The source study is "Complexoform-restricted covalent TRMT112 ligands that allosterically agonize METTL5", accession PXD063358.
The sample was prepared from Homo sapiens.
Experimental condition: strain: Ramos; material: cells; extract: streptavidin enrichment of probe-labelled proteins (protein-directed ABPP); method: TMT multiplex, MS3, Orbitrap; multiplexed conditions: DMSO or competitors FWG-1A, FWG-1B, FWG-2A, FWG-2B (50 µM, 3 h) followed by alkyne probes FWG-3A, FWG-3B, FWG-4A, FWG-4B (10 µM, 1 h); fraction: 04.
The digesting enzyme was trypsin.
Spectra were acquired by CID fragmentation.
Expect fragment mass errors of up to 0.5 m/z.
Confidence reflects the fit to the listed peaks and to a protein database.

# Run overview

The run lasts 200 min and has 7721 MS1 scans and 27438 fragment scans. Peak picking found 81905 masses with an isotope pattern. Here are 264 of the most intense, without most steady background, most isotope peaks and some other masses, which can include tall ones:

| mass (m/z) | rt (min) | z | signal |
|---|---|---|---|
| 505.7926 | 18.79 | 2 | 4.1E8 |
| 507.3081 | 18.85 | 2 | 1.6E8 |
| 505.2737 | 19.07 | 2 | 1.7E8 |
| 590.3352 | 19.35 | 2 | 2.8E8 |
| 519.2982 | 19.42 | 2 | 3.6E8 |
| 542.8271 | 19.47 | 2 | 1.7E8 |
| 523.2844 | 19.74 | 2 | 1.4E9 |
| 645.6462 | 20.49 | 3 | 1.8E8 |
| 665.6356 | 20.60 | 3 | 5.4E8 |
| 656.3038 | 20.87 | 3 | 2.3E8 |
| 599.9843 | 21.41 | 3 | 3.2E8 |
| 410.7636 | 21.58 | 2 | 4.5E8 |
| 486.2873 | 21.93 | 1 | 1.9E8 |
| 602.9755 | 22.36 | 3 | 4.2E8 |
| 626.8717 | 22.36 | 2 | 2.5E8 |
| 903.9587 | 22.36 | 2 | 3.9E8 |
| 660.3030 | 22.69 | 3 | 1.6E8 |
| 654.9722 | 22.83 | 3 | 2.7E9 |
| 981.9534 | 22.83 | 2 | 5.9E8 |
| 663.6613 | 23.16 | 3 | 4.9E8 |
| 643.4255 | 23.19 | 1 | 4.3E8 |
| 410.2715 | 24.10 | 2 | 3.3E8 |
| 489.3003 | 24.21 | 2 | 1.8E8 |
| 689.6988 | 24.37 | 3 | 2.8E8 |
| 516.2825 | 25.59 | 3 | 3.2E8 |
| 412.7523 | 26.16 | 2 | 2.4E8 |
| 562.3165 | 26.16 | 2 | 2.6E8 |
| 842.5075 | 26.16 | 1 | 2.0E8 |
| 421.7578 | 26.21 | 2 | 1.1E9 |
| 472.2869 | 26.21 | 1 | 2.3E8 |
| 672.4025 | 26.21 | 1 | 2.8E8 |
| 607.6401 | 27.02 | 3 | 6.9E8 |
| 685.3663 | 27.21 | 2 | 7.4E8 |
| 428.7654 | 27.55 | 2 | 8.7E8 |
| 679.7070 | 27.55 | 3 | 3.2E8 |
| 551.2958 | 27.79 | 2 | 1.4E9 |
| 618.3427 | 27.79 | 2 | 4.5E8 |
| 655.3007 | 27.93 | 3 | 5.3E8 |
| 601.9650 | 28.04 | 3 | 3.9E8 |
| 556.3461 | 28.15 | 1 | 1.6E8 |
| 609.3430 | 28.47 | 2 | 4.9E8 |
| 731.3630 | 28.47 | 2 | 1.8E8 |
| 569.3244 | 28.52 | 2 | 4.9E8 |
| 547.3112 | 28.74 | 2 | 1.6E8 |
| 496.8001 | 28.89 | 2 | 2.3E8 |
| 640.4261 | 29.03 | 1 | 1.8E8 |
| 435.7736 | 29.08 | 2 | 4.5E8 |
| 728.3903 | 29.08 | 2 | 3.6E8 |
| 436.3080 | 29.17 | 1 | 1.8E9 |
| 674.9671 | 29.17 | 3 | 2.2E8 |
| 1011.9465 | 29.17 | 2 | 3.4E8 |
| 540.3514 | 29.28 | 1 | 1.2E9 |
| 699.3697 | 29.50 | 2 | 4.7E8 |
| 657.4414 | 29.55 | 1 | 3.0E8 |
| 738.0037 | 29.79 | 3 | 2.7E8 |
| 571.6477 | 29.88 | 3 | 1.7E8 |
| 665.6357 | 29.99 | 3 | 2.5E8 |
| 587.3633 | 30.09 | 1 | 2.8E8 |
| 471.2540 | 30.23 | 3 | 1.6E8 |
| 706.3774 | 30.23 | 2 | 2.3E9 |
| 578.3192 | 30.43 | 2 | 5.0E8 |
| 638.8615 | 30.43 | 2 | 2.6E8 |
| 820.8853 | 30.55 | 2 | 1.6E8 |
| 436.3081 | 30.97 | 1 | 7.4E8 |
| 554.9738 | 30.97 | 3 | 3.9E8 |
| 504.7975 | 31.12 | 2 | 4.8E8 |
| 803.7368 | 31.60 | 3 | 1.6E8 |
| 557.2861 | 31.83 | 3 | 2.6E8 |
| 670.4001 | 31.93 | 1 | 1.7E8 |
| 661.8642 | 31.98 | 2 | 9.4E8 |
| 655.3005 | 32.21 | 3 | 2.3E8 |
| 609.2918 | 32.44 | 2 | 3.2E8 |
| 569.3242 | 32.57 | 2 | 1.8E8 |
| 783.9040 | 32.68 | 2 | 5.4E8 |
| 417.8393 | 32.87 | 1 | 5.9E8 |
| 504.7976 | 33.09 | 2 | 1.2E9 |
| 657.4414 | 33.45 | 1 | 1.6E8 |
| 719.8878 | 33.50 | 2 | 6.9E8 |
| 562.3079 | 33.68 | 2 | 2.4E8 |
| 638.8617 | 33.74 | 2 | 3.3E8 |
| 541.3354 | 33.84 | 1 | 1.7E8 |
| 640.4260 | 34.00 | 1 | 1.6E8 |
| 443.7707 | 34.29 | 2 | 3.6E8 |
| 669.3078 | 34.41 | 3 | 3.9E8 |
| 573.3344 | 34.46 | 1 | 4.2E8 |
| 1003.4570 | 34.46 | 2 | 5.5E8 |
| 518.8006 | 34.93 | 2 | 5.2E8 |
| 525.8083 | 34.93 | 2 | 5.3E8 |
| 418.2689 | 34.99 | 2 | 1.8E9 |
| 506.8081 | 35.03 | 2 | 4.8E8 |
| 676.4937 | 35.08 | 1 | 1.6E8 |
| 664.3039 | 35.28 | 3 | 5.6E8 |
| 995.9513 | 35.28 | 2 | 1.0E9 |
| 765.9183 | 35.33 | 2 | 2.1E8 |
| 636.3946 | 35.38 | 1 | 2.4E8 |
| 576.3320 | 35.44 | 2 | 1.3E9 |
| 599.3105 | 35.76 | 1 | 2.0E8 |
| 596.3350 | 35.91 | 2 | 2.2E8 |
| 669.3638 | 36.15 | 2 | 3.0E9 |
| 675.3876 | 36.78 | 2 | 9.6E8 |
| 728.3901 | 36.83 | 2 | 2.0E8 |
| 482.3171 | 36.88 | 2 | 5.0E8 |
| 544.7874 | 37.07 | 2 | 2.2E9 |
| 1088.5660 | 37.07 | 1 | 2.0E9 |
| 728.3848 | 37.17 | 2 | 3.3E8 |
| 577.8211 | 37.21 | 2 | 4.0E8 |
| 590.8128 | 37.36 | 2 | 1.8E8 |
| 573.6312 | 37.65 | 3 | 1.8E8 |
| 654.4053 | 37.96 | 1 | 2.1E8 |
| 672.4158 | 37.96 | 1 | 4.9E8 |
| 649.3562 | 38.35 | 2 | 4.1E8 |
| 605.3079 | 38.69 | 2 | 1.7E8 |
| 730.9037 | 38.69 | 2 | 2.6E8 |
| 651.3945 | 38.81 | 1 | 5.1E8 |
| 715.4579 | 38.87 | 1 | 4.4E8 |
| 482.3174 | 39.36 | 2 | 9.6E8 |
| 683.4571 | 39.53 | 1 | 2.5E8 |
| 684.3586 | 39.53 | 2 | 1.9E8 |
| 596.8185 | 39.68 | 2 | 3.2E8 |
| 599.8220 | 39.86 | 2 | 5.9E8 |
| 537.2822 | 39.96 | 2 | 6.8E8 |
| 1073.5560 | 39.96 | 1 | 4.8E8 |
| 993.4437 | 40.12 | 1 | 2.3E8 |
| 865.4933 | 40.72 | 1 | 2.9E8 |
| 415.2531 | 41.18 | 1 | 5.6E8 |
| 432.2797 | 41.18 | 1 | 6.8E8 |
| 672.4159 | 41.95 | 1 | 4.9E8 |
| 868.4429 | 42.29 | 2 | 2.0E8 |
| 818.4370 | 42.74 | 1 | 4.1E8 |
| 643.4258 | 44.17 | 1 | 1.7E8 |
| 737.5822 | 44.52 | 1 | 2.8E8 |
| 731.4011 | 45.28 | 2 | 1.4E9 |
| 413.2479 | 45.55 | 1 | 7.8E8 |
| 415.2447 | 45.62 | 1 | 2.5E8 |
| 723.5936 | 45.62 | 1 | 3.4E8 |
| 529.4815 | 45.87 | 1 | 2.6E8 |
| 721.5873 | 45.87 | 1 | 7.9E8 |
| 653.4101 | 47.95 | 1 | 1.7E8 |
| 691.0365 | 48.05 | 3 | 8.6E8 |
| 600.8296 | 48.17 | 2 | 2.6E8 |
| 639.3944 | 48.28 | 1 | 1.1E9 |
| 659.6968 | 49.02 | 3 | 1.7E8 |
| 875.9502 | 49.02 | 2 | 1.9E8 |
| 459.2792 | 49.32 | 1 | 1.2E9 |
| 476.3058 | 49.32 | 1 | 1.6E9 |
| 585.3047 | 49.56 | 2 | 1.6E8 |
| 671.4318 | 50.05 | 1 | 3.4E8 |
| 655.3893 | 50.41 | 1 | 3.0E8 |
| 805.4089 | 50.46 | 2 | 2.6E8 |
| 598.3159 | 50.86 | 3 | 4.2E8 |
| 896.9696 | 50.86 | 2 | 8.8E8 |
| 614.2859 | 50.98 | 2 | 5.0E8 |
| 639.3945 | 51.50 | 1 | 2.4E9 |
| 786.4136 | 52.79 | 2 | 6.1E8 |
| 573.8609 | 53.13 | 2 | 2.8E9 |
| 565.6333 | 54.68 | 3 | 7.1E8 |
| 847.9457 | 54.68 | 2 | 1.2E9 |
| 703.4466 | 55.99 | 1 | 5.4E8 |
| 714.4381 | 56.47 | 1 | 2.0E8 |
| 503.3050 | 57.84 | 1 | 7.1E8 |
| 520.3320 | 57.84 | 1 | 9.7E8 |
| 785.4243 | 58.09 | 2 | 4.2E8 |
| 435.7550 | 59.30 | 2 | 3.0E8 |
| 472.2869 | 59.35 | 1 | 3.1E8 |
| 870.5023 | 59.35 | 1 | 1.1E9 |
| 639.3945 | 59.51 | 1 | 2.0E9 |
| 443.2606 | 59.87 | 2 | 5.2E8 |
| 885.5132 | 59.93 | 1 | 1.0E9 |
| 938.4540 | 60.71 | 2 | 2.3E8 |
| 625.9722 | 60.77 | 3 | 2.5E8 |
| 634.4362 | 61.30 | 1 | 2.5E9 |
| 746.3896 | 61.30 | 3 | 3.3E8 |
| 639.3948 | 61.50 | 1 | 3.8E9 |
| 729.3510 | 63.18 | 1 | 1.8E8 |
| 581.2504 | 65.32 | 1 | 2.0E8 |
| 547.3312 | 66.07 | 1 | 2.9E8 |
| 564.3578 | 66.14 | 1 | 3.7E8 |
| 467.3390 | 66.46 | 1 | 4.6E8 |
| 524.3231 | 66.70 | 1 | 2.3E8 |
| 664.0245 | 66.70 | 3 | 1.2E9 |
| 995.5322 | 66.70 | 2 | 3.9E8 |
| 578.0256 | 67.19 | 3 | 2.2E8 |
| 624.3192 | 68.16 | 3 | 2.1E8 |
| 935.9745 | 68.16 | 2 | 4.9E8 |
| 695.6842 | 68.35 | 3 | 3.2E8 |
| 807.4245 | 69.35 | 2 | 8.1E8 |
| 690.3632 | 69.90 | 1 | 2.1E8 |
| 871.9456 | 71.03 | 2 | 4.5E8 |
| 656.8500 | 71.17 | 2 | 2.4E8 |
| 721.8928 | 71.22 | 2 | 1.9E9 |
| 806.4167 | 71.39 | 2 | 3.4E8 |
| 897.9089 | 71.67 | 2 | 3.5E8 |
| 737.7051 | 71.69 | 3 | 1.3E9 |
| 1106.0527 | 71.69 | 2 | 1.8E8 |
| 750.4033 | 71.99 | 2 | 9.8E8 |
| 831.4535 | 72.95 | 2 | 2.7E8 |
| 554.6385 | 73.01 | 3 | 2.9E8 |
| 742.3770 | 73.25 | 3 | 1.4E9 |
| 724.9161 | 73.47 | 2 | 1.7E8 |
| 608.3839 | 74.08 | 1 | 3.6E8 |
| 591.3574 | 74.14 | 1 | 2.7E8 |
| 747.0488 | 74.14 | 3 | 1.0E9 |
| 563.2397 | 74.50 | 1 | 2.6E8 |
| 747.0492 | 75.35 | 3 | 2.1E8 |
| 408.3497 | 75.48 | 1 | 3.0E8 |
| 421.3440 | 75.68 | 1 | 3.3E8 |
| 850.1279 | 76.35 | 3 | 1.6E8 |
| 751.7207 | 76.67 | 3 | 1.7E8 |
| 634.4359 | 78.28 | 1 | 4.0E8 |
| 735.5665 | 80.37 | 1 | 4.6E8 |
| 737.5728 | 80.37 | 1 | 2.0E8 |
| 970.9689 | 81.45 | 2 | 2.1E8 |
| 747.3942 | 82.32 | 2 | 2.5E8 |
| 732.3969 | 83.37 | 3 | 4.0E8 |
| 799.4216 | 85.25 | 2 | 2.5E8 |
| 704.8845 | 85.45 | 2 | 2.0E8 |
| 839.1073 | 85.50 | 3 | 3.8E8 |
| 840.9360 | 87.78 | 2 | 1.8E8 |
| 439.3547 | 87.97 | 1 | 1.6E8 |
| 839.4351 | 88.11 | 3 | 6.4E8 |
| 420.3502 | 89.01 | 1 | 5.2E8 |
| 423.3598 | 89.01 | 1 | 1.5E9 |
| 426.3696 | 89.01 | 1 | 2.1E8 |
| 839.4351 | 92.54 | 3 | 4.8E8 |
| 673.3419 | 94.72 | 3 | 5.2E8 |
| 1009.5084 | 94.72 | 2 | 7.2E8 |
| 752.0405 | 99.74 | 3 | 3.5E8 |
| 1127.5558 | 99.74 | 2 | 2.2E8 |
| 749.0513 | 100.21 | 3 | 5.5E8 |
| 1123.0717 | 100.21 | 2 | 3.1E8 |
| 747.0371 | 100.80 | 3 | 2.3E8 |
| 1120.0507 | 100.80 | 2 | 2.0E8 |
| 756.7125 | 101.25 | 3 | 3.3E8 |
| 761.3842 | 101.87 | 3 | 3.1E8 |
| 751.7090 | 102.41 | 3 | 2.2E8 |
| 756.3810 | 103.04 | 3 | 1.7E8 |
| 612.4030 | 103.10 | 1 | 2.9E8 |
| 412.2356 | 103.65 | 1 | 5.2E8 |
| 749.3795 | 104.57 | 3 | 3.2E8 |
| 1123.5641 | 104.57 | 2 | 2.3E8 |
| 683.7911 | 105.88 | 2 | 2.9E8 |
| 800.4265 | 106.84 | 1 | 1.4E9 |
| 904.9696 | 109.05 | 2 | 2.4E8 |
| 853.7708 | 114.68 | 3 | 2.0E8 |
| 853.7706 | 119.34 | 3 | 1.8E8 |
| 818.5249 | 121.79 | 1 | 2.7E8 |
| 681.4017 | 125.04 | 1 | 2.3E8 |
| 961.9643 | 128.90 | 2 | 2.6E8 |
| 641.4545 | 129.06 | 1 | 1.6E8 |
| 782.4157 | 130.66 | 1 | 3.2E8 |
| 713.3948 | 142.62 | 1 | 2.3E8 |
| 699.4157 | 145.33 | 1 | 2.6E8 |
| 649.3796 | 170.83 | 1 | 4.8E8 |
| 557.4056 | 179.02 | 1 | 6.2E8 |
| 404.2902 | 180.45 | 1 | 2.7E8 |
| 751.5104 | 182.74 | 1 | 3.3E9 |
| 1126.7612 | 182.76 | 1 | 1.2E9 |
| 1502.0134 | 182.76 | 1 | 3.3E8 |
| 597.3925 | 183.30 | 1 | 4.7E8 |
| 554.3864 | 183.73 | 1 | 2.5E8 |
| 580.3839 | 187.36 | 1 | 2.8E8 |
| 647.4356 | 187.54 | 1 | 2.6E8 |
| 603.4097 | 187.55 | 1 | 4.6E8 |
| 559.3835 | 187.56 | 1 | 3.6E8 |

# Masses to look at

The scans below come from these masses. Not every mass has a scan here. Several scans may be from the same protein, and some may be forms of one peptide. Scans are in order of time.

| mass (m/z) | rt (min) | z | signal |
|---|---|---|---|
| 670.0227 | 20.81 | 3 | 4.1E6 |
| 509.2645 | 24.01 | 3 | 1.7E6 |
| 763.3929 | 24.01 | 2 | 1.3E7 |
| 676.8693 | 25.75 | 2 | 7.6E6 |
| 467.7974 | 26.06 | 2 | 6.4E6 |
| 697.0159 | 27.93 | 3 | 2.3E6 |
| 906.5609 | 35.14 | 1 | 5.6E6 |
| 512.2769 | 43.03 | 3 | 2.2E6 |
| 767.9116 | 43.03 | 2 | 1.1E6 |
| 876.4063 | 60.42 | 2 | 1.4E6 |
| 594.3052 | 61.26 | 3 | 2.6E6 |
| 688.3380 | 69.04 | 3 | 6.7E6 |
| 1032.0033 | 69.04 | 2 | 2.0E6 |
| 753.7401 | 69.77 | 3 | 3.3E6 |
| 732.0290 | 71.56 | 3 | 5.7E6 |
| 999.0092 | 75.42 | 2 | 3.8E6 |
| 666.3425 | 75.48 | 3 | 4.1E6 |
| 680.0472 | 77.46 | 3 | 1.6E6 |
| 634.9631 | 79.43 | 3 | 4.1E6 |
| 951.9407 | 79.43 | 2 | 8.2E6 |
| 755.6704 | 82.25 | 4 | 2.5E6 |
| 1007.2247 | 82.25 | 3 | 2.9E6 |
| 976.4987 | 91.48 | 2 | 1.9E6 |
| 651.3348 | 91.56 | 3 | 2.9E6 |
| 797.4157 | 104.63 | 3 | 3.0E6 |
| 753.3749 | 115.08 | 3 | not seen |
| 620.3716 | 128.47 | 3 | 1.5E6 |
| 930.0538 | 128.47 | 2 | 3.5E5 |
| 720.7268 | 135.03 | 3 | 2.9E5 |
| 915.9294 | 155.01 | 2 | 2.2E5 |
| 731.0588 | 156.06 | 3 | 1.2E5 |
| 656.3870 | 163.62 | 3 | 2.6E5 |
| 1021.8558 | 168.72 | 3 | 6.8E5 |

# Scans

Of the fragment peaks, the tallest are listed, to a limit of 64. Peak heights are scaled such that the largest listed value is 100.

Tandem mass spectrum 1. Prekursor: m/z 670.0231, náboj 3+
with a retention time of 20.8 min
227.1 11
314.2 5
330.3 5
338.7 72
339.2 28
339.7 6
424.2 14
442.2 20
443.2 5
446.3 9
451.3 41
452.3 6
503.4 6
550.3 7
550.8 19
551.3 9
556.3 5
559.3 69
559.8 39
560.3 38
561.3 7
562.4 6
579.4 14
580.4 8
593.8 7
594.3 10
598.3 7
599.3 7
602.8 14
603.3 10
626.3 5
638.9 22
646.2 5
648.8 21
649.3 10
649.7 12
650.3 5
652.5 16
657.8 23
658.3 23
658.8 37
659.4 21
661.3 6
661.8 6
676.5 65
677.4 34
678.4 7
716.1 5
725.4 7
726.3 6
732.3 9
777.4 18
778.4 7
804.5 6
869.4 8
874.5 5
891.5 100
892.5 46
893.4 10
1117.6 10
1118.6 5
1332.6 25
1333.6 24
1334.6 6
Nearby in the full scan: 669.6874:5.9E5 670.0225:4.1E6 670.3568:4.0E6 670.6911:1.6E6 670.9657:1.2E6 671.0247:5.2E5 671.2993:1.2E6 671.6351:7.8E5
Proposed peptide: (tmtpro)-SQQENPESQPQK(tmtpro)
Confidence: confident
Identified fragments:
451.3,y1
579.4,y2
676.5,y3
338.7,y3²⁺
804.5,y4
777.4,b4
602.8,b8²⁺
1332.6,b9
503.4,b2-NH3
593.8,b8-H2O²⁺
657.8,b9-H2O²⁺
446.3,y5²⁺ or b5²⁺
559.3,b7²⁺ or y7²⁺
891.5,y5 or b5
1117.6,b7 or y7
452.3,y1 M+1
677.4,y3 M+1
778.4,b4 M+1
1333.6,b9 M+1

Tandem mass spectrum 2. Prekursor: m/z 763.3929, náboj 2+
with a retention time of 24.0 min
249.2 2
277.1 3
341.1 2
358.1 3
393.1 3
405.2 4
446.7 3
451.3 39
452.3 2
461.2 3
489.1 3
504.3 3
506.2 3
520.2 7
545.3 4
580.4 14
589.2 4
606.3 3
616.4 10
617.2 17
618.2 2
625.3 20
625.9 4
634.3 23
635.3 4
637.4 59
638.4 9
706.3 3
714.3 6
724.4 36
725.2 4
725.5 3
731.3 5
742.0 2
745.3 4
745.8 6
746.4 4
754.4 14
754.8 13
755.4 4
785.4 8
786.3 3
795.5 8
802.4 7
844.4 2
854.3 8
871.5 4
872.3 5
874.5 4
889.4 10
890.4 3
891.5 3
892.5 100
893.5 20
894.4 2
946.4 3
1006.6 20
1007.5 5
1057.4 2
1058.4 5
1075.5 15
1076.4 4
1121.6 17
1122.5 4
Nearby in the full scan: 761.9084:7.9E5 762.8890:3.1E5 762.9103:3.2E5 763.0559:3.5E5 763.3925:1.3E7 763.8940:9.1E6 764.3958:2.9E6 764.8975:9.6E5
Proposed peptide: YLQDNPASGEK(tmtpro)
Confidence: confident
Identified fragments:
451.3,y1
580.4,y2
637.4,y3
724.4,y4
795.5,y5
892.5,y6
1006.6,y7
1121.6,y8
625.3,y9²⁺
405.2,b3
520.2,b4
634.3,b5
731.3,b6
802.4,b7
889.4,b8
946.4,b9
1075.5,b10
874.5,y6-H2O
617.2,b5-NH3
714.3,b6-NH3
785.4,b7-NH3
871.5,b8-H2O
872.3,b8-NH3
1057.4,b10-H2O
1058.4,b10-NH3
249.2,a2
606.3,a5
616.4,b5-H2O or y9-H2O²⁺
754.4,p-H2O²⁺
452.3,y1 M+1
618.2,b5-NH3 M+1
635.3,b5 M+1
638.4,y3 M+1
786.3,b7-NH3 M+1
890.4,b8 M+1
893.5,y6 M+1
1007.5,y7 M+1
1076.4,b10 M+1
1122.5,y8 M+1

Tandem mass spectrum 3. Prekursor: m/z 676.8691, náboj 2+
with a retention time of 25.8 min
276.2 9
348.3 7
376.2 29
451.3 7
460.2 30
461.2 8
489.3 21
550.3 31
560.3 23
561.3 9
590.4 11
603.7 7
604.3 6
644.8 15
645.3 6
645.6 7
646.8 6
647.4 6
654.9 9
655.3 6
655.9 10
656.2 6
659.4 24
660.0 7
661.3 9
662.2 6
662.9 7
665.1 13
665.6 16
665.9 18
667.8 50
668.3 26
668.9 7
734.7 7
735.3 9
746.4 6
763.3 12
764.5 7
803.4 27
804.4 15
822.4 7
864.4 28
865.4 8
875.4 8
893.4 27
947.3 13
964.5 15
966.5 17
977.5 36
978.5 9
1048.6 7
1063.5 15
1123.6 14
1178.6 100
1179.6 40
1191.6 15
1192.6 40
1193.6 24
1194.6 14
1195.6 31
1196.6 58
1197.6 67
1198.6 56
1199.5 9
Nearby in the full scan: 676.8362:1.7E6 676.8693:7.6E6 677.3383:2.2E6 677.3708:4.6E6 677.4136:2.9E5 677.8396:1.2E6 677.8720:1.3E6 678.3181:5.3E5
Proposed peptide: (tmtpro)-AITSSEAVDR
Confidence: confident
Identified fragments:
460.2,y4
763.3,y7
864.4,y8
977.5,y9
376.2,b1
590.4,b3
764.5,b5
893.4,b6
964.5,b7
1063.5,b8
1178.6,b9
659.4,b4-H2O
746.4,b5-H2O
875.4,b6-H2O
348.3,a1
489.3,b2 or y9²⁺
667.8,p-H2O²⁺
978.5,y9 M+1
1179.6,b9 M+1

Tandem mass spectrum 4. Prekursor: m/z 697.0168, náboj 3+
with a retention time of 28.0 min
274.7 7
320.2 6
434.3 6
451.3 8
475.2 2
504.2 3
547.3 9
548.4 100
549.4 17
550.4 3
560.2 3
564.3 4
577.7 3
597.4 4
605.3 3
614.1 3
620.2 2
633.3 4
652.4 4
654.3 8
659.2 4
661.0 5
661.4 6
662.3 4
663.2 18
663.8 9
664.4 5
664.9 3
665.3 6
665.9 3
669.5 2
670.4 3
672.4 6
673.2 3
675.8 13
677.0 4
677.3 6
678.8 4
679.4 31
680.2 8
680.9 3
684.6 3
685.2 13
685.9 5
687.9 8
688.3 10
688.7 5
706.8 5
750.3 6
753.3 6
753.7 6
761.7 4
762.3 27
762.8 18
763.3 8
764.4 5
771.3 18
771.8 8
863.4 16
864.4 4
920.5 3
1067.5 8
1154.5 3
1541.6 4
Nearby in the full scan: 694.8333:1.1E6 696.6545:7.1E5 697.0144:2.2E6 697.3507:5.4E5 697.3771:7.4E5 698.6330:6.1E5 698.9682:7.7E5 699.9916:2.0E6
Proposed peptide: (tmtpro)-EGGSDLGM(ox)SGNSEPK(tmtpro)
Confidence: confident
Identified fragments:
451.3,y1
548.4,y2
677.3,y3
670.4,y10²⁺
750.3,b5
863.4,b6
920.5,b7
1067.5,b8
1154.5,b9
577.7,b9²⁺
663.2,b11²⁺
706.8,b12²⁺
1541.6,b13
661.4,y10-H2O²⁺
597.4,b10-H2O²⁺
654.3,b11-H2O²⁺
762.3,b13-H2O²⁺ or y12-H2O²⁺
771.3,b13²⁺ or y12²⁺
549.4,y2 M+1
864.4,b6 M+1

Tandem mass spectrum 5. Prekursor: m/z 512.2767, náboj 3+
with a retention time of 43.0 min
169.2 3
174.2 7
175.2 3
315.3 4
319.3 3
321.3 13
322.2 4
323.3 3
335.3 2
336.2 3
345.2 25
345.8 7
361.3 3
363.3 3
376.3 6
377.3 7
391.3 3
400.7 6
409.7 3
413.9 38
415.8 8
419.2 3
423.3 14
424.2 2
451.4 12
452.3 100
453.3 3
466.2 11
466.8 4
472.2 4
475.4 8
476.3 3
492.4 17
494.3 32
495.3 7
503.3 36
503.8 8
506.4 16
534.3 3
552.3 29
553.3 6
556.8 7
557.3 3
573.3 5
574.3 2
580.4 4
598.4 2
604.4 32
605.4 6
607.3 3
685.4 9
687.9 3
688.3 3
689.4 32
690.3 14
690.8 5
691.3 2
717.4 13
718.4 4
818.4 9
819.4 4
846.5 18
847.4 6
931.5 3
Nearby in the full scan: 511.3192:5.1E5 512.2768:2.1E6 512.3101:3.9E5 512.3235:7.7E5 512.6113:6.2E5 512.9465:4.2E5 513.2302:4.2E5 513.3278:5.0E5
Proposed peptide: (tmtpro)-AVELEHETFR
Confidence: confident
Identified fragments:
423.3,y3
552.3,y4
689.4,y5
345.2,y5²⁺
818.4,y6
409.7,y6²⁺
931.5,y7
466.2,y7²⁺
580.4,y9²⁺
376.3,b1
475.4,b2
604.4,b3
717.4,b4
846.5,b5
492.4,b6²⁺
556.8,b7²⁺
534.3,y4-H2O
506.4,p-H2O³⁺
424.2,y3 M+1
476.3,b2 M+1
553.3,y4 M+1
605.4,b3 M+1
690.3,y5 M+1
718.4,b4 M+1
819.4,y6 M+1
847.4,b5 M+1

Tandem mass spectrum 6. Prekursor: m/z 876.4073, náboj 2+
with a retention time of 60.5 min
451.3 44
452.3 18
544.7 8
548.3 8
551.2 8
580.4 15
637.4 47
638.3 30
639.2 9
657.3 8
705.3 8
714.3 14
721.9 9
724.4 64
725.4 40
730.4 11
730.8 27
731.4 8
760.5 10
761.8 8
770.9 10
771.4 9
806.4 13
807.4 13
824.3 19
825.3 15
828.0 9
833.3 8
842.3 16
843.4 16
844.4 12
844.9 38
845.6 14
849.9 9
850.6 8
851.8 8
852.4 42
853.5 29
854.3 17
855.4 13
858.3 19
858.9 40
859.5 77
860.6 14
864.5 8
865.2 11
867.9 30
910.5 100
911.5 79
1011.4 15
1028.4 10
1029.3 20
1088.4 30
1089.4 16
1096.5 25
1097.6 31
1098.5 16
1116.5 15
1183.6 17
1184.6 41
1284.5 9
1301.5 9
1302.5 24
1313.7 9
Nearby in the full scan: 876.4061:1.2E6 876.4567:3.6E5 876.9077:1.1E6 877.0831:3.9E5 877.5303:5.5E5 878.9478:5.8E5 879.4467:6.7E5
Proposed peptide: EYFESWGESGEK(tmtpro)
Confidence: confident
Identified fragments:
451.3,y1
580.4,y2
637.4,y3
724.4,y4
853.5,y5
910.5,y6
1096.5,y7
1183.6,y8
730.4,y10²⁺
842.3,b6
1028.4,b8
1301.5,b11
551.2,b4-H2O
824.3,b6-H2O
452.3,y1 M+1
854.3,y5 M+1

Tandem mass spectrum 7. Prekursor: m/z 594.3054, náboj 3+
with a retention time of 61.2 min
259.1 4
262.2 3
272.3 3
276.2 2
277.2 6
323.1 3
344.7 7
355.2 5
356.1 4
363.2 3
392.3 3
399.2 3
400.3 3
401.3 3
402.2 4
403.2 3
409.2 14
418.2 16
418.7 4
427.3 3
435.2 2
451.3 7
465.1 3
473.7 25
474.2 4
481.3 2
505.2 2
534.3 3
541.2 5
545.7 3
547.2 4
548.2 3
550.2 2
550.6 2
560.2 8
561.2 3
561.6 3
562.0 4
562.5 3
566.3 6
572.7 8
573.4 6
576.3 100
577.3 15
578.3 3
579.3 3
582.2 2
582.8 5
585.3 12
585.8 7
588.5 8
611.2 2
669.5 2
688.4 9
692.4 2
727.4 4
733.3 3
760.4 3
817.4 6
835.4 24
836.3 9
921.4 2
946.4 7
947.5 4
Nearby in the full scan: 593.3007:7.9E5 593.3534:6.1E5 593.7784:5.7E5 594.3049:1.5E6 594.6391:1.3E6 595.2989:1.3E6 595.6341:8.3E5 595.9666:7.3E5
Proposed peptide: (tmtpro)-SPAQEEPTDFLSR
Confidence: confident
Identified fragments:
262.2,y2
835.4,y7
418.2,y7²⁺
547.2,y9²⁺
611.2,y10²⁺
392.3,b1
560.2,b3
688.4,b4
505.2,y4-NH3
409.2,y7-H2O²⁺ or b5²⁺
473.7,b6²⁺ or y8-H2O²⁺
561.2,b3 M+1
836.3,y7 M+1

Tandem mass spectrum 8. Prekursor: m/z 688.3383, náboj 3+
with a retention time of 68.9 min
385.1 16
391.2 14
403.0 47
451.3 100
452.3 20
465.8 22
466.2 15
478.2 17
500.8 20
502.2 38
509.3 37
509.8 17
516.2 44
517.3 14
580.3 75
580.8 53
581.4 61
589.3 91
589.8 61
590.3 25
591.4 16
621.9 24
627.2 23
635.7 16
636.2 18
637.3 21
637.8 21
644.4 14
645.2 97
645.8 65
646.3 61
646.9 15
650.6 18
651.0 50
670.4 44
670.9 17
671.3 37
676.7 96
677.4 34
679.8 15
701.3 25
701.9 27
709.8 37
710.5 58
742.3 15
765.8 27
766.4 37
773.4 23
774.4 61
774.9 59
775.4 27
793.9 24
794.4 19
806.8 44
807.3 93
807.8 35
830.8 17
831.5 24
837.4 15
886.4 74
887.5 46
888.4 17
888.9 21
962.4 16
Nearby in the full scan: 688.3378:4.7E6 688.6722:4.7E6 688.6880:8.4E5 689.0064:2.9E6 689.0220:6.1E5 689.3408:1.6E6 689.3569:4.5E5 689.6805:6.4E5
Proposed peptide: (ac)-ASSDLEQLC(cam)SHVNEK(tmtpro)
Confidence: confident
Identified fragments:
451.3,y1
580.3,y2
465.8,y5²⁺
589.3,y7²⁺
645.8,y8²⁺
709.8,y9²⁺
774.4,y10²⁺
830.8,y11²⁺
888.9,y12²⁺
403.0,b4
516.2,b5
645.2,b6
773.4,b7
886.4,b8
635.7,b11²⁺
742.3,b13²⁺
806.8,b14²⁺
385.1,b4-H2O
452.3,y1 M+1
517.3,b5 M+1
887.5,b8 M+1

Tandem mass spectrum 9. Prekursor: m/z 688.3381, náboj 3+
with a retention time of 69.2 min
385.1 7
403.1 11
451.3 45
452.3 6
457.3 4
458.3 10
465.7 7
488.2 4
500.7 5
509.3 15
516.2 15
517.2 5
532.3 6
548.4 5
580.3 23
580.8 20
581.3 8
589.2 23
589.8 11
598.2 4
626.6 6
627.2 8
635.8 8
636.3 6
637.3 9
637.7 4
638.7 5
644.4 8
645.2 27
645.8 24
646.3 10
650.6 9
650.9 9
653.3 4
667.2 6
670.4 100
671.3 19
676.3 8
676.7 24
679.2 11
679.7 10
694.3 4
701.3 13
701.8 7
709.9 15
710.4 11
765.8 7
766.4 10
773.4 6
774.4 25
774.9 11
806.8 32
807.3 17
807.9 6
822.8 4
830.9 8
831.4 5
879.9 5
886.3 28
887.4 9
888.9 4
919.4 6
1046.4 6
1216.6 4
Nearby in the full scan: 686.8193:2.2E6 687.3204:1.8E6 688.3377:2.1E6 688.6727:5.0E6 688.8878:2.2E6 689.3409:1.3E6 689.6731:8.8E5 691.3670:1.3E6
Same precursor as scan 8 and at about the same time. Shared peaks include scan 8's y1, y2, y5²⁺, y7²⁺, y8²⁺, y9²⁺, y10²⁺ and y11²⁺.
Proposed peptide: (ac)-ASSDLEQLC(cam)SHVNEK(tmtpro)
Confidence: confident
Identified fragments:
451.3,y1
580.3,y2
694.3,y3
465.7,y5²⁺
509.3,y6²⁺
589.2,y7²⁺
645.8,y8²⁺
709.9,y9²⁺
774.4,y10²⁺
830.9,y11²⁺
650.9,y14³⁺
403.1,b4
516.2,b5
645.2,b6
773.4,b7
886.3,b8
1046.4,b9
635.8,b11²⁺
806.8,b14²⁺
385.1,b4-H2O
488.2,a5
676.3,b12-H2O²⁺ or y3-H2O
452.3,y1 M+1
517.2,b5 M+1
887.4,b8 M+1

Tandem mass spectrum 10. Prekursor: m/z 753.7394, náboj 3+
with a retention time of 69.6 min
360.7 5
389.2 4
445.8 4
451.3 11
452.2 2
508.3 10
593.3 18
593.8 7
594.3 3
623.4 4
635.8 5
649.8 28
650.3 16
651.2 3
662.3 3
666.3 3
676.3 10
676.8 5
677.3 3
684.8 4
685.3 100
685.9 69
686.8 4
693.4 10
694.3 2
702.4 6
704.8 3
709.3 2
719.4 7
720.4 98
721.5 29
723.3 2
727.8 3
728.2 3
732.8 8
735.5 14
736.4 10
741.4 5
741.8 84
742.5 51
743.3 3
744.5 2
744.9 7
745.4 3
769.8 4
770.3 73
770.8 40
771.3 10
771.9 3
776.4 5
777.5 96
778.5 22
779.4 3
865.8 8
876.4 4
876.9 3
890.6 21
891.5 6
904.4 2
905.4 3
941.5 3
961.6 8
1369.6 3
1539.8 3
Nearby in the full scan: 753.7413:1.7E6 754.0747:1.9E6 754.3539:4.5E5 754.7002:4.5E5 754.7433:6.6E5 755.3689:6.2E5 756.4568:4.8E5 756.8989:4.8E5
Proposed peptide: (tmtpro)-AHEGEIEDLALGPDGK(tmtpro)
Confidence: confident
Identified fragments:
451.3,y1
508.3,y2
623.4,y3
720.4,y4
360.7,y4²⁺
777.5,y5
389.2,y5²⁺
890.6,y6
445.8,y6²⁺
961.6,y7
941.5,b6
593.3,b8²⁺
649.8,b9²⁺
1369.6,b10
685.3,b10²⁺
741.8,b11²⁺
1539.8,b12
770.3,b12²⁺
876.4,b14²⁺
702.4,y4-H2O
676.3,b10-H2O²⁺
452.2,y1 M+1
721.5,y4 M+1
778.5,y5 M+1
891.5,y6 M+1

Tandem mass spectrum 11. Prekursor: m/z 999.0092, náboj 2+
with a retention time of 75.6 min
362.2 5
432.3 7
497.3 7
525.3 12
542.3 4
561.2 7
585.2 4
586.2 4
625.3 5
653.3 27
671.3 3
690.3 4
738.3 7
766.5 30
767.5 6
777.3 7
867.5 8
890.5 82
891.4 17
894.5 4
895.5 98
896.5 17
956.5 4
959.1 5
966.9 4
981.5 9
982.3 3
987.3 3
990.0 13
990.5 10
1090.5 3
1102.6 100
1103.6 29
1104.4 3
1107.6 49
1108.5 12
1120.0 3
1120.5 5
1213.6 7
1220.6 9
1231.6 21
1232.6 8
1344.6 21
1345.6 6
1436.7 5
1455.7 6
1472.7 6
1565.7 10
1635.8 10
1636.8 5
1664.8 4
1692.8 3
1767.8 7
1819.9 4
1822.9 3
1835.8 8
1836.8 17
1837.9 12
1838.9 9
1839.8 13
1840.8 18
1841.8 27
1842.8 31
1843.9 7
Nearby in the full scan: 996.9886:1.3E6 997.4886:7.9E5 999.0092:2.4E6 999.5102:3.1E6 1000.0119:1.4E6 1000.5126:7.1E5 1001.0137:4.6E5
Proposed peptide: (tmtpro)-GYQLEPDLSEEVSAR
Confidence: confident
Identified fragments:
432.3,y4
561.2,y5
690.3,y6
777.3,y7
890.5,y8
1102.6,y10
1231.6,y11
1344.6,y12
1472.7,y13
1635.8,y14
362.2,b1
525.3,b2
653.3,b3
766.5,b4
895.5,b5
1107.6,b7
1220.6,b8
1436.7,b10
1565.7,b11
1664.8,b12
1822.9,b14
1213.6,y11-H2O
1455.7,y13-NH3
1090.5,b7-NH3
497.3,a2
625.3,a3
738.3,a4
867.5,a5
990.0,p-H2O²⁺
767.5,b4 M+1
891.4,y8 M+1
896.5,b5 M+1
1103.6,y10 M+1
1108.5,b7 M+1
1232.6,y11 M+1
1345.6,y12 M+1
1636.8,y14 M+1

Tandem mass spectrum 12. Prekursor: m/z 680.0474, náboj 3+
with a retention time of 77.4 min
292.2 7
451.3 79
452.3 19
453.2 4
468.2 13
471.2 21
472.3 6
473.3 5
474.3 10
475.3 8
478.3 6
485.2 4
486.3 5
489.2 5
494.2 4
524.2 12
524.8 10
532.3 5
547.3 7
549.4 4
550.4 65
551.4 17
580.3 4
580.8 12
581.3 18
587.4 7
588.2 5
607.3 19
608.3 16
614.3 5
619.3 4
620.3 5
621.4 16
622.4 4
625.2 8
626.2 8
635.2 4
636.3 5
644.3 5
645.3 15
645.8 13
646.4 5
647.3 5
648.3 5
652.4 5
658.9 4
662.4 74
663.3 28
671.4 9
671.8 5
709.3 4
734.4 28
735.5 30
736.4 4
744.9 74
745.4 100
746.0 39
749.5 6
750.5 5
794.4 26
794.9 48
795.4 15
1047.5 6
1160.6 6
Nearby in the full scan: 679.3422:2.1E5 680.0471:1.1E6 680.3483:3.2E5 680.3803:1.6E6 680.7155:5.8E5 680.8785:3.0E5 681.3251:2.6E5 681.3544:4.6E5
Proposed peptide: (tmtpro)-QVDEEAALEQAVK(tmtpro)
Confidence: confident
Identified fragments:
451.3,y1
550.4,y2
621.4,y3
749.5,y4
647.3,b3
1047.5,b7
524.2,b7²⁺
1160.6,b8
581.3,b8²⁺
645.3,b9²⁺
745.4,b11²⁺
794.9,b12²⁺
452.3,y1 M+1
551.4,y2 M+1
622.4,y3 M+1

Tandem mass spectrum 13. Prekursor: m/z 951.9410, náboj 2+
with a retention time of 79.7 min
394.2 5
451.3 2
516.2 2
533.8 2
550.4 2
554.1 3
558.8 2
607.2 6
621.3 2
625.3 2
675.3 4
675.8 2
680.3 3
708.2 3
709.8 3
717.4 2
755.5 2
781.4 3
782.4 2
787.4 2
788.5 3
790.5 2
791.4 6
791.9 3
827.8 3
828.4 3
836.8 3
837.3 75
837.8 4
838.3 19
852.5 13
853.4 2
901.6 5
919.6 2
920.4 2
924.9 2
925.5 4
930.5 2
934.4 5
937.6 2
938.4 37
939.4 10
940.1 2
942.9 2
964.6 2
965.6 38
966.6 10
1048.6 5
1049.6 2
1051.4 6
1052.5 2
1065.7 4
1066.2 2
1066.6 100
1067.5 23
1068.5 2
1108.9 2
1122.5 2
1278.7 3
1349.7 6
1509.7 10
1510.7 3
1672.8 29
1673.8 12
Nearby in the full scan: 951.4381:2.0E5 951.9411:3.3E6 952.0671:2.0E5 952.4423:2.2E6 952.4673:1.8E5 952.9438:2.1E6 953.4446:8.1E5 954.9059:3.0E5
Proposed peptide: (tmtpro)-M(ox)VETALTPDAC(cam)YPD
Confidence: confident
Identified fragments:
394.2,y3
554.1,y4
625.3,y5
837.3,y7
938.4,y8
1051.4,y9
1122.5,y10
680.3,b3
781.4,b4
852.5,b5
965.6,b6
1066.6,b7
1278.7,b9
1349.7,b10
1509.7,b11
1672.8,b12
607.2,y5-H2O
1048.6,b7-H2O
937.6,a6
942.9,p-H2O²⁺
782.4,b4 M+1
853.4,b5 M+1
939.4,y8 M+1
966.6,b6 M+1
1052.5,y9 M+1
1067.5,b7 M+1
1510.7,b11 M+1
1673.8,b12 M+1

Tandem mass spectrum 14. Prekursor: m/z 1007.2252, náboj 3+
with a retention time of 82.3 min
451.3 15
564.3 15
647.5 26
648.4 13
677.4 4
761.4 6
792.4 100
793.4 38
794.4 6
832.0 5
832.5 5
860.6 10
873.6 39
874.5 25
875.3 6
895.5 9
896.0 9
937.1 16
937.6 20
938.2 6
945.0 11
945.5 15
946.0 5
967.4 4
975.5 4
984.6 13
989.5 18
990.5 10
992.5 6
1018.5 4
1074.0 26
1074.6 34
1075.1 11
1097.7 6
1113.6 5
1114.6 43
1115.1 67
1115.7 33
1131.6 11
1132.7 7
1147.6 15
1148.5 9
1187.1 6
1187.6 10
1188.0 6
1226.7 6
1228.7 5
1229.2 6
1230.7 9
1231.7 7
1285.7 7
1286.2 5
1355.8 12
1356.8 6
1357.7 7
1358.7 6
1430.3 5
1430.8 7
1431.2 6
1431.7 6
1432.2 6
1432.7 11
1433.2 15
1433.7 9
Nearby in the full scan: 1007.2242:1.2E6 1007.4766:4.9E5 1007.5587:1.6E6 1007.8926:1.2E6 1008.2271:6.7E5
Proposed peptide: (tmtpro)-GSDLDPEEPIK(tmtpro)VEEPEPVK(tmtpro)
Confidence: confident
Identified fragments:
451.3,y1
647.5,y3
873.6,y5
1131.6,y7
1230.7,y8
832.0,y9²⁺
937.1,y11²⁺
1115.1,y14²⁺
1229.2,y16²⁺
1286.2,y17²⁺
564.3,b3
677.4,b4
792.4,b5
1018.5,b7
1147.6,b8
1357.7,b10
896.0,b11²⁺
945.5,b12²⁺
1074.6,b14²⁺
1187.6,b16²⁺
984.6,y6-H2O
648.4,y3 M+1
793.4,b5 M+1
874.5,y5 M+1
1132.7,y7 M+1
1148.5,b8 M+1
1231.7,y8 M+1
1358.7,b10 M+1

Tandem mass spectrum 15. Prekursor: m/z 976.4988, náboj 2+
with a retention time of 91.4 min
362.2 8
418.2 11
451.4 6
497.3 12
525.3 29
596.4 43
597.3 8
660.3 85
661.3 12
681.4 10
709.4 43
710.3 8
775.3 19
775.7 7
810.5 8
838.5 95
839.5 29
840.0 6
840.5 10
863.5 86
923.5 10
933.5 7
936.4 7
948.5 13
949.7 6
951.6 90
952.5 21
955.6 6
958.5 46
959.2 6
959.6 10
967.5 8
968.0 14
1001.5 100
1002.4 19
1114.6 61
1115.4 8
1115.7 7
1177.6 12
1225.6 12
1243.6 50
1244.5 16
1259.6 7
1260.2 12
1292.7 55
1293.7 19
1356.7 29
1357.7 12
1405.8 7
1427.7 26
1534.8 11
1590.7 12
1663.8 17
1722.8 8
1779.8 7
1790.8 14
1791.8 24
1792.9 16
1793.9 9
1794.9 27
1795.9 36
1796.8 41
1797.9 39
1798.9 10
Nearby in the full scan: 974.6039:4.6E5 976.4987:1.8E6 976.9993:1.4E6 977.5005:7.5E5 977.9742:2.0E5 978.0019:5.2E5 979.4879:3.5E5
Proposed peptide: (tmtpro)-GYAIELPEDIEENR
Confidence: confident
Identified fragments:
418.2,y3
660.3,y5
775.3,y6
1001.5,y8
1114.6,y9
1243.6,y10
1356.7,y11
1427.7,y12
1590.7,y13
362.2,b1
525.3,b2
596.4,b3
709.4,b4
838.5,b5
951.6,b6
1177.6,b8
1292.7,b9
1405.8,b10
1534.8,b11
1663.8,b12
1225.6,y10-H2O
933.5,b6-H2O
497.3,a2
681.4,a4
810.5,a5
923.5,a6
967.5,p-H2O²⁺
597.3,b3 M+1
661.3,y5 M+1
710.3,b4 M+1
839.5,b5 M+1
952.5,b6 M+1
1002.4,y8 M+1
1115.4,y9 M+1
1244.5,y10 M+1
1293.7,b9 M+1
1357.7,y11 M+1

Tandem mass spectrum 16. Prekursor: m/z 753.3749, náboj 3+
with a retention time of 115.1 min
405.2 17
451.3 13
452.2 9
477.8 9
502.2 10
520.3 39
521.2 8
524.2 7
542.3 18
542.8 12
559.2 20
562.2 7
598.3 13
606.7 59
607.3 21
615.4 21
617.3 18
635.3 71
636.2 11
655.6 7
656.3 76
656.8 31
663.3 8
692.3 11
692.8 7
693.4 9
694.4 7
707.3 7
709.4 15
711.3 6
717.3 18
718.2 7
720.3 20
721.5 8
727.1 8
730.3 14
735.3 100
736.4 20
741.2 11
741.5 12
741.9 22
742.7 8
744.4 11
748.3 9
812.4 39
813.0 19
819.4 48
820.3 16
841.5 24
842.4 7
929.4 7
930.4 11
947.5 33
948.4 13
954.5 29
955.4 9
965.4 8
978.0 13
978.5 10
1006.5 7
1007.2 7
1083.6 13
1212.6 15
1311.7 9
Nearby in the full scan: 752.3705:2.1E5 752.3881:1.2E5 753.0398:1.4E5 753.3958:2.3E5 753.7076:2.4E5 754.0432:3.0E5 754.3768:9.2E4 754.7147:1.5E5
Proposed peptide: (tmtpro)-FYPEIEEVQALDDTER
Confidence: confident
Identified fragments:
405.2,y3
520.3,y4
635.3,y5
748.3,y6
819.4,y7
947.5,y8
524.2,y9²⁺
709.4,y12²⁺
615.4,b2
841.5,b4
954.5,b5
1083.6,b6
1212.6,b7
1311.7,b8
656.3,b8²⁺
720.3,b9²⁺
812.4,b11²⁺
978.0,b14²⁺
502.2,y4-H2O
617.3,y5-H2O
730.3,y6-H2O
929.4,y8-H2O
930.4,y8-NH3
711.3,b9-H2O²⁺
521.2,y4 M+1
636.2,y5 M+1
820.3,y7 M+1
842.4,b4 M+1
948.4,y8 M+1
955.4,b5 M+1

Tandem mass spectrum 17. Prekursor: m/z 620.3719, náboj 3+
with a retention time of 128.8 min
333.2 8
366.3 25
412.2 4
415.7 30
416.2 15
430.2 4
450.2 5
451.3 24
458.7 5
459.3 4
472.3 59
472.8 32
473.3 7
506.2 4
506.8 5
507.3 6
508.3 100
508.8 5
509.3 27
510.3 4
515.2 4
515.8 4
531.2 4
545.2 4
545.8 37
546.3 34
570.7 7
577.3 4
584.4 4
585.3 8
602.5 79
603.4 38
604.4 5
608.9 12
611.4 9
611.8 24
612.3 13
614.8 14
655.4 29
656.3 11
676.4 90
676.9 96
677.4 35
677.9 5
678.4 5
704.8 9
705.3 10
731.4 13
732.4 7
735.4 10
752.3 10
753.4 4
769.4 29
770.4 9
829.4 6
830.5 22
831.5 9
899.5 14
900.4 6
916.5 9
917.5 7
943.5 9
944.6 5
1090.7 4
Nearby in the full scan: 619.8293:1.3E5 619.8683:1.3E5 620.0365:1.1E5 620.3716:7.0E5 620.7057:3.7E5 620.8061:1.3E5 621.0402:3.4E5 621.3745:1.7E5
Proposed peptide: (tmtpro)-GNVGVVLFNFGK(tmtpro)
Confidence: confident
Identified fragments:
451.3,y1
508.3,y2
655.4,y3
769.4,y4
916.5,y5
515.2,y6²⁺
731.4,b5
366.3,b5²⁺
830.5,b6
415.7,b6²⁺
943.5,b7
472.3,b7²⁺
1090.7,b8
545.8,b8²⁺
676.9,b10²⁺
705.3,b11²⁺
752.3,y4-NH3
899.5,y5-NH3
656.3,y3 M+1
732.4,b5 M+1
753.4,y4-NH3 M+1
770.4,y4 M+1
831.5,b6 M+1
900.4,y5-NH3 M+1
917.5,y5 M+1
944.6,b7 M+1

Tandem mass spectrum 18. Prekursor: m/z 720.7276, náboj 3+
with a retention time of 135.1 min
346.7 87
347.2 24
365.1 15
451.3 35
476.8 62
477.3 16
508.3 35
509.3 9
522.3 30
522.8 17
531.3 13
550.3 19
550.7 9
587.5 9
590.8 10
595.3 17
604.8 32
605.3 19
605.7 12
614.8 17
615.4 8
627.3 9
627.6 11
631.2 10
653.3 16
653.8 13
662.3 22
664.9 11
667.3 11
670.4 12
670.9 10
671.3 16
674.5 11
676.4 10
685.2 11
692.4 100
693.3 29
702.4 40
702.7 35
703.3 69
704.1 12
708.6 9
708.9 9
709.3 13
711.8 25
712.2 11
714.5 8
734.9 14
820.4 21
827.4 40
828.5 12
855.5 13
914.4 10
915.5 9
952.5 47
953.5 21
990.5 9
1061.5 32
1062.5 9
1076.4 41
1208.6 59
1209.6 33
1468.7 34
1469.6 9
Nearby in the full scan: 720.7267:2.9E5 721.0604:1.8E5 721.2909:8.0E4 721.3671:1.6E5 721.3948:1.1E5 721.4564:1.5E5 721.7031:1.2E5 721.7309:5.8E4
Proposed peptide: (tmtpro)-FYVLSM(ox)FPYPSGK(tmtpro)
Confidence: confident
Identified fragments:
451.3,y1
508.3,y2
595.3,y3
692.4,y4
346.7,y4²⁺
855.5,y5
952.5,y6
476.8,y6²⁺
550.3,y7²⁺
667.3,y9²⁺
615.4,b2
914.4,b5
1061.5,b6
531.3,b6²⁺
1208.6,b7
604.8,b7²⁺
653.3,b8²⁺
1468.7,b9
734.9,b9²⁺
614.8,y8-H2O²⁺
522.3,b6-H2O²⁺
827.4,b4 or b11²⁺
509.3,y2 M+1
693.3,y4 M+1
953.5,y6 M+1
1062.5,b6 M+1
1209.6,b7 M+1
1469.6,b9 M+1

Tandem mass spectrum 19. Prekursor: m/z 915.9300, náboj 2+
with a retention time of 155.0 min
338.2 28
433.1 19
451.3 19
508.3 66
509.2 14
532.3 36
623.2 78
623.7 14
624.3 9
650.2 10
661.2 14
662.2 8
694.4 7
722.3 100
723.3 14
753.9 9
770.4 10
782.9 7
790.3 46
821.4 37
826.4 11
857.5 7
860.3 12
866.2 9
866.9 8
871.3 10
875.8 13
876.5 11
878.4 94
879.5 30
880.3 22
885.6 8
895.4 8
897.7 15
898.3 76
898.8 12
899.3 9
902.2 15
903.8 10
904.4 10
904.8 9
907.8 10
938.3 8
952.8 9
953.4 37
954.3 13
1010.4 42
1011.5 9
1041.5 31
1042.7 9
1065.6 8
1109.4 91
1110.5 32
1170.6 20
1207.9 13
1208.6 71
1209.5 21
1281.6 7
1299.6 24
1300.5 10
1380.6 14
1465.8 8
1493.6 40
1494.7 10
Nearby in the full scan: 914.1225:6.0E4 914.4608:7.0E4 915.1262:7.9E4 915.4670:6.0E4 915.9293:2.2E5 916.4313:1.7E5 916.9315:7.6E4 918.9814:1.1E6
Proposed peptide: no reliable match

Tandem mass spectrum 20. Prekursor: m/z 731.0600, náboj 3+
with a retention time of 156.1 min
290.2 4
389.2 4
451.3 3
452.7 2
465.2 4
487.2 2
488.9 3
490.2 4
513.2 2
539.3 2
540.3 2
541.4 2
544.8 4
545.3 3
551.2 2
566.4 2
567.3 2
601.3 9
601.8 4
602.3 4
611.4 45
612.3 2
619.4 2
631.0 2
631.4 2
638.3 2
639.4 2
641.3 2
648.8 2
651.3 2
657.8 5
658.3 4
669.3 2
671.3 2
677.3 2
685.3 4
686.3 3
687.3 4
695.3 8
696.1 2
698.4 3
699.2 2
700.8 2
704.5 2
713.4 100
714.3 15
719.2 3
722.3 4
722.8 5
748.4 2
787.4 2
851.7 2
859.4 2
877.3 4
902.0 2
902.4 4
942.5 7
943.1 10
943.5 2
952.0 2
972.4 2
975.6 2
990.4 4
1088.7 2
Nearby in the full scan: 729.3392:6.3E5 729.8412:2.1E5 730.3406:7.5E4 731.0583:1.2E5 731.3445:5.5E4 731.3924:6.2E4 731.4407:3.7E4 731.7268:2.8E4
Proposed peptide: (tmtpro)-LEELDALLLEEETVDR
Confidence: fairly confident
Identified fragments:
290.2,y2
389.2,y3
490.2,y4
748.4,y6
877.3,y7
990.4,y8
658.3,b3-H2O
713.4,b10-H2O²⁺
942.5,b14-H2O²⁺
601.3,b8²⁺ or y5-H2O

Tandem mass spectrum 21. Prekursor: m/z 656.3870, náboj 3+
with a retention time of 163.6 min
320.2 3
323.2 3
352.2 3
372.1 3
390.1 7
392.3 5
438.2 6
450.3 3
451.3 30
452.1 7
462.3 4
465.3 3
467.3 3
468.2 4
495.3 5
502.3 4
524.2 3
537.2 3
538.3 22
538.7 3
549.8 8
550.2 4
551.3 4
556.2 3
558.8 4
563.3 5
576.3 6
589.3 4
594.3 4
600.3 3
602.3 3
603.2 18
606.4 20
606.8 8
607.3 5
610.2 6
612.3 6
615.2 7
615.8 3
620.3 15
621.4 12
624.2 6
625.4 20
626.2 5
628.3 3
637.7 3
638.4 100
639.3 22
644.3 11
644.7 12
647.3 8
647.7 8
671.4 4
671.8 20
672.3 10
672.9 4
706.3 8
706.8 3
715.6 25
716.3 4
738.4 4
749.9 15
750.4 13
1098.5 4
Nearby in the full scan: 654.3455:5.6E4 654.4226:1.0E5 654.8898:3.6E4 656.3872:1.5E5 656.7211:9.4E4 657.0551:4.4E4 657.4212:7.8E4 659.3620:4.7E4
Proposed peptide: (tmtpro)-FVPFSFSLLSSK(tmtpro)
Confidence: confident
Identified fragments:
451.3,y1
538.3,y2
625.4,y3
738.4,y4
551.3,b2
671.8,b9²⁺
715.6,b10²⁺
606.4,b8-H2O²⁺
620.3,a3
626.2,y3 M+1

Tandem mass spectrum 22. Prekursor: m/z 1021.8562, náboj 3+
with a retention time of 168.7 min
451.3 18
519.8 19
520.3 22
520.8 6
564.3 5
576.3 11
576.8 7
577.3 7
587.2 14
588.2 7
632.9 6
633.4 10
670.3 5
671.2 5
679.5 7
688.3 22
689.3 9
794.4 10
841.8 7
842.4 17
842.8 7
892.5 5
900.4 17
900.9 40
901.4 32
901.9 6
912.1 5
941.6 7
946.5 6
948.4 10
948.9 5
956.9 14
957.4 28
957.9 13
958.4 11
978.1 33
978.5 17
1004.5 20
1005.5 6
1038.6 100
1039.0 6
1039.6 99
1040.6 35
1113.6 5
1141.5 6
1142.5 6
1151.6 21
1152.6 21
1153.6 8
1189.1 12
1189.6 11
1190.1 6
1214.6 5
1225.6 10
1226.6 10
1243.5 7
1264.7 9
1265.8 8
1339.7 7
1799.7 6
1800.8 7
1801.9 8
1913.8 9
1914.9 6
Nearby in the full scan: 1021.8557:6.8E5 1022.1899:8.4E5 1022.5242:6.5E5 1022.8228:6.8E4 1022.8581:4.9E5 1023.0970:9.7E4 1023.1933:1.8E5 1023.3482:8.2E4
Proposed peptide: NVEDETPQDLTEESLVLLPFDDLK(tmtpro)
Confidence: fairly confident
Identified fragments:
451.3,y1
564.3,y2
679.5,y3
941.6,y5
1038.6,y6
520.3,y6²⁺
1151.6,y7
576.3,y7²⁺
1264.7,y8
632.9,y8²⁺
1189.1,y18²⁺
587.2,b5
688.3,b6
1141.5,b10
1799.7,b16
900.9,b16²⁺
957.4,b17²⁺
670.3,b6-H2O
671.2,b6-NH3
1225.6,b11-NH3
841.8,b15-H2O²⁺
1004.5,b18-H2O²⁺
1113.6,a10
1214.6,a11
794.4,y4 or b14²⁺
948.4,b17-H2O²⁺ or b17-NH3²⁺
588.2,b5 M+1
689.3,b6 M+1
1265.8,y8 M+1
1800.8,b16 M+1

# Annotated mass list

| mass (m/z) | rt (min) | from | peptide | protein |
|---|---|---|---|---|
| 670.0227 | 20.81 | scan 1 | (tmtpro)-SQQENPESQPQK(tmtpro) | RECQL5 |
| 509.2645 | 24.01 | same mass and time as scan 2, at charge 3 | YLQDNPASGEK(tmtpro) | CYP51A1 |
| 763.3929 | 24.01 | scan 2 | YLQDNPASGEK(tmtpro) | CYP51A1 |
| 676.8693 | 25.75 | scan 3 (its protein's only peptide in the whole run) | (tmtpro)-AITSSEAVDR | RBM48 (rests on one peptide) |
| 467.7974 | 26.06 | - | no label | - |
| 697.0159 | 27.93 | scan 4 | (tmtpro)-EGGSDLGM(ox)SGNSEPK(tmtpro) | MSH3 |
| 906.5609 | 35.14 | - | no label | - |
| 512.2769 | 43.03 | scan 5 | (tmtpro)-AVELEHETFR | RECQL5 |
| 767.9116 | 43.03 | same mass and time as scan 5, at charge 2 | (tmtpro)-AVELEHETFR | RECQL5 |
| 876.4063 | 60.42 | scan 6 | EYFESWGESGEK(tmtpro) | CYP51A1 |
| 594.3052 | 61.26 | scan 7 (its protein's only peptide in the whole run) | (tmtpro)-SPAQEEPTDFLSR | BCL2L12 (rests on one peptide) |
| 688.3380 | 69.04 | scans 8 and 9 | (ac)-ASSDLEQLC(cam)SHVNEK(tmtpro) | SKA1 |
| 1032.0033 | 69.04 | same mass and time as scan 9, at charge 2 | (ac)-ASSDLEQLC(cam)SHVNEK(tmtpro) | SKA1 |
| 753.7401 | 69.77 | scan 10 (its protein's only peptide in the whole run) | (tmtpro)-AHEGEIEDLALGPDGK(tmtpro) | PREB (rests on one peptide) |
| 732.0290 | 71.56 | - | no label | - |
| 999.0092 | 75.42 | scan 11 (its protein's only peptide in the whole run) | (tmtpro)-GYQLEPDLSEEVSAR | SENP2 (rests on one peptide) |
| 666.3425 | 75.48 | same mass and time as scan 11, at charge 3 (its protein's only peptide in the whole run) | (tmtpro)-GYQLEPDLSEEVSAR | SENP2 (rests on one peptide) |
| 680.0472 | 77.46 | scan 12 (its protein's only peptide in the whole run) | (tmtpro)-QVDEEAALEQAVK(tmtpro) | CABIN1 (rests on one peptide) |
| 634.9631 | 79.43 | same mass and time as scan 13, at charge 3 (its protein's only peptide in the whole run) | (tmtpro)-M(ox)VETALTPDAC(cam)YPD | JCHAIN (rests on one peptide) |
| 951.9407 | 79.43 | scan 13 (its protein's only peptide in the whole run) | (tmtpro)-M(ox)VETALTPDAC(cam)YPD | JCHAIN (rests on one peptide) |
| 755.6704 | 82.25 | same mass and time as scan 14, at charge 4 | (tmtpro)-GSDLDPEEPIK(tmtpro)VEEPEPVK(tmtpro) | SKA1 |
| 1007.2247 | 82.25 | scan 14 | (tmtpro)-GSDLDPEEPIK(tmtpro)VEEPEPVK(tmtpro) | SKA1 |
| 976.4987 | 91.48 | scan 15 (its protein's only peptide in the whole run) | (tmtpro)-GYAIELPEDIEENR | TDRKH (rests on one peptide) |
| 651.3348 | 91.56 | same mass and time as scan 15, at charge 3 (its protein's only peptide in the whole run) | (tmtpro)-GYAIELPEDIEENR | TDRKH (rests on one peptide) |
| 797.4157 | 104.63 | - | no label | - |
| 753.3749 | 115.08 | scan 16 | (tmtpro)-FYPEIEEVQALDDTER | DUT |
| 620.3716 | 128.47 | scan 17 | (tmtpro)-GNVGVVLFNFGK(tmtpro) | DUT |
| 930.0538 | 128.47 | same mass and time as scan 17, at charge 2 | (tmtpro)-GNVGVVLFNFGK(tmtpro) | DUT |
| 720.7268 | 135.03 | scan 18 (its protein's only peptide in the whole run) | (tmtpro)-FYVLSM(ox)FPYPSGK(tmtpro) | LARS2 (rests on one peptide) |
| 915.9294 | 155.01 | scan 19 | no label | - |
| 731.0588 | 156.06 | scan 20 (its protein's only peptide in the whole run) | (tmtpro)-LEELDALLLEEETVDR | PRR14 (rests on one peptide) |
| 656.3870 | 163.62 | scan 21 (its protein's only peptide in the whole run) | (tmtpro)-FVPFSFSLLSSK(tmtpro) | ATP6V0A2 (rests on one peptide) |
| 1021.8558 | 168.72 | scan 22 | NVEDETPQDLTEESLVLLPFDDLK(tmtpro) | NFKBIE |

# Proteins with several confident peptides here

- Scans 1 and 5: 2 peptides of ATP-dependent DNA helicase Q5 (RECQL5, O94762). These scans cover residues 580-589 and 858-869 of its 991 residues.
- Scans 2 and 6: 2 peptides of Lanosterol 14-alpha demethylase (CYP51A1, Q16850). These scans cover residues 187-198 and 432-442 of its 509 residues.
- Scans 8, 9 and 14: 2 peptides of SKA complex subunit 1 (SKA1, Q96BD8). These scans cover residues 2-16 and 107-125 of its 255 residues.
- Scans 16 and 17: 2 peptides of Deoxyuridine 5'-triphosphate nucleotidohydrolase, mitochondrial (DUT, P33316). These scans cover residues 195-206 and 226-241 of its 252 residues.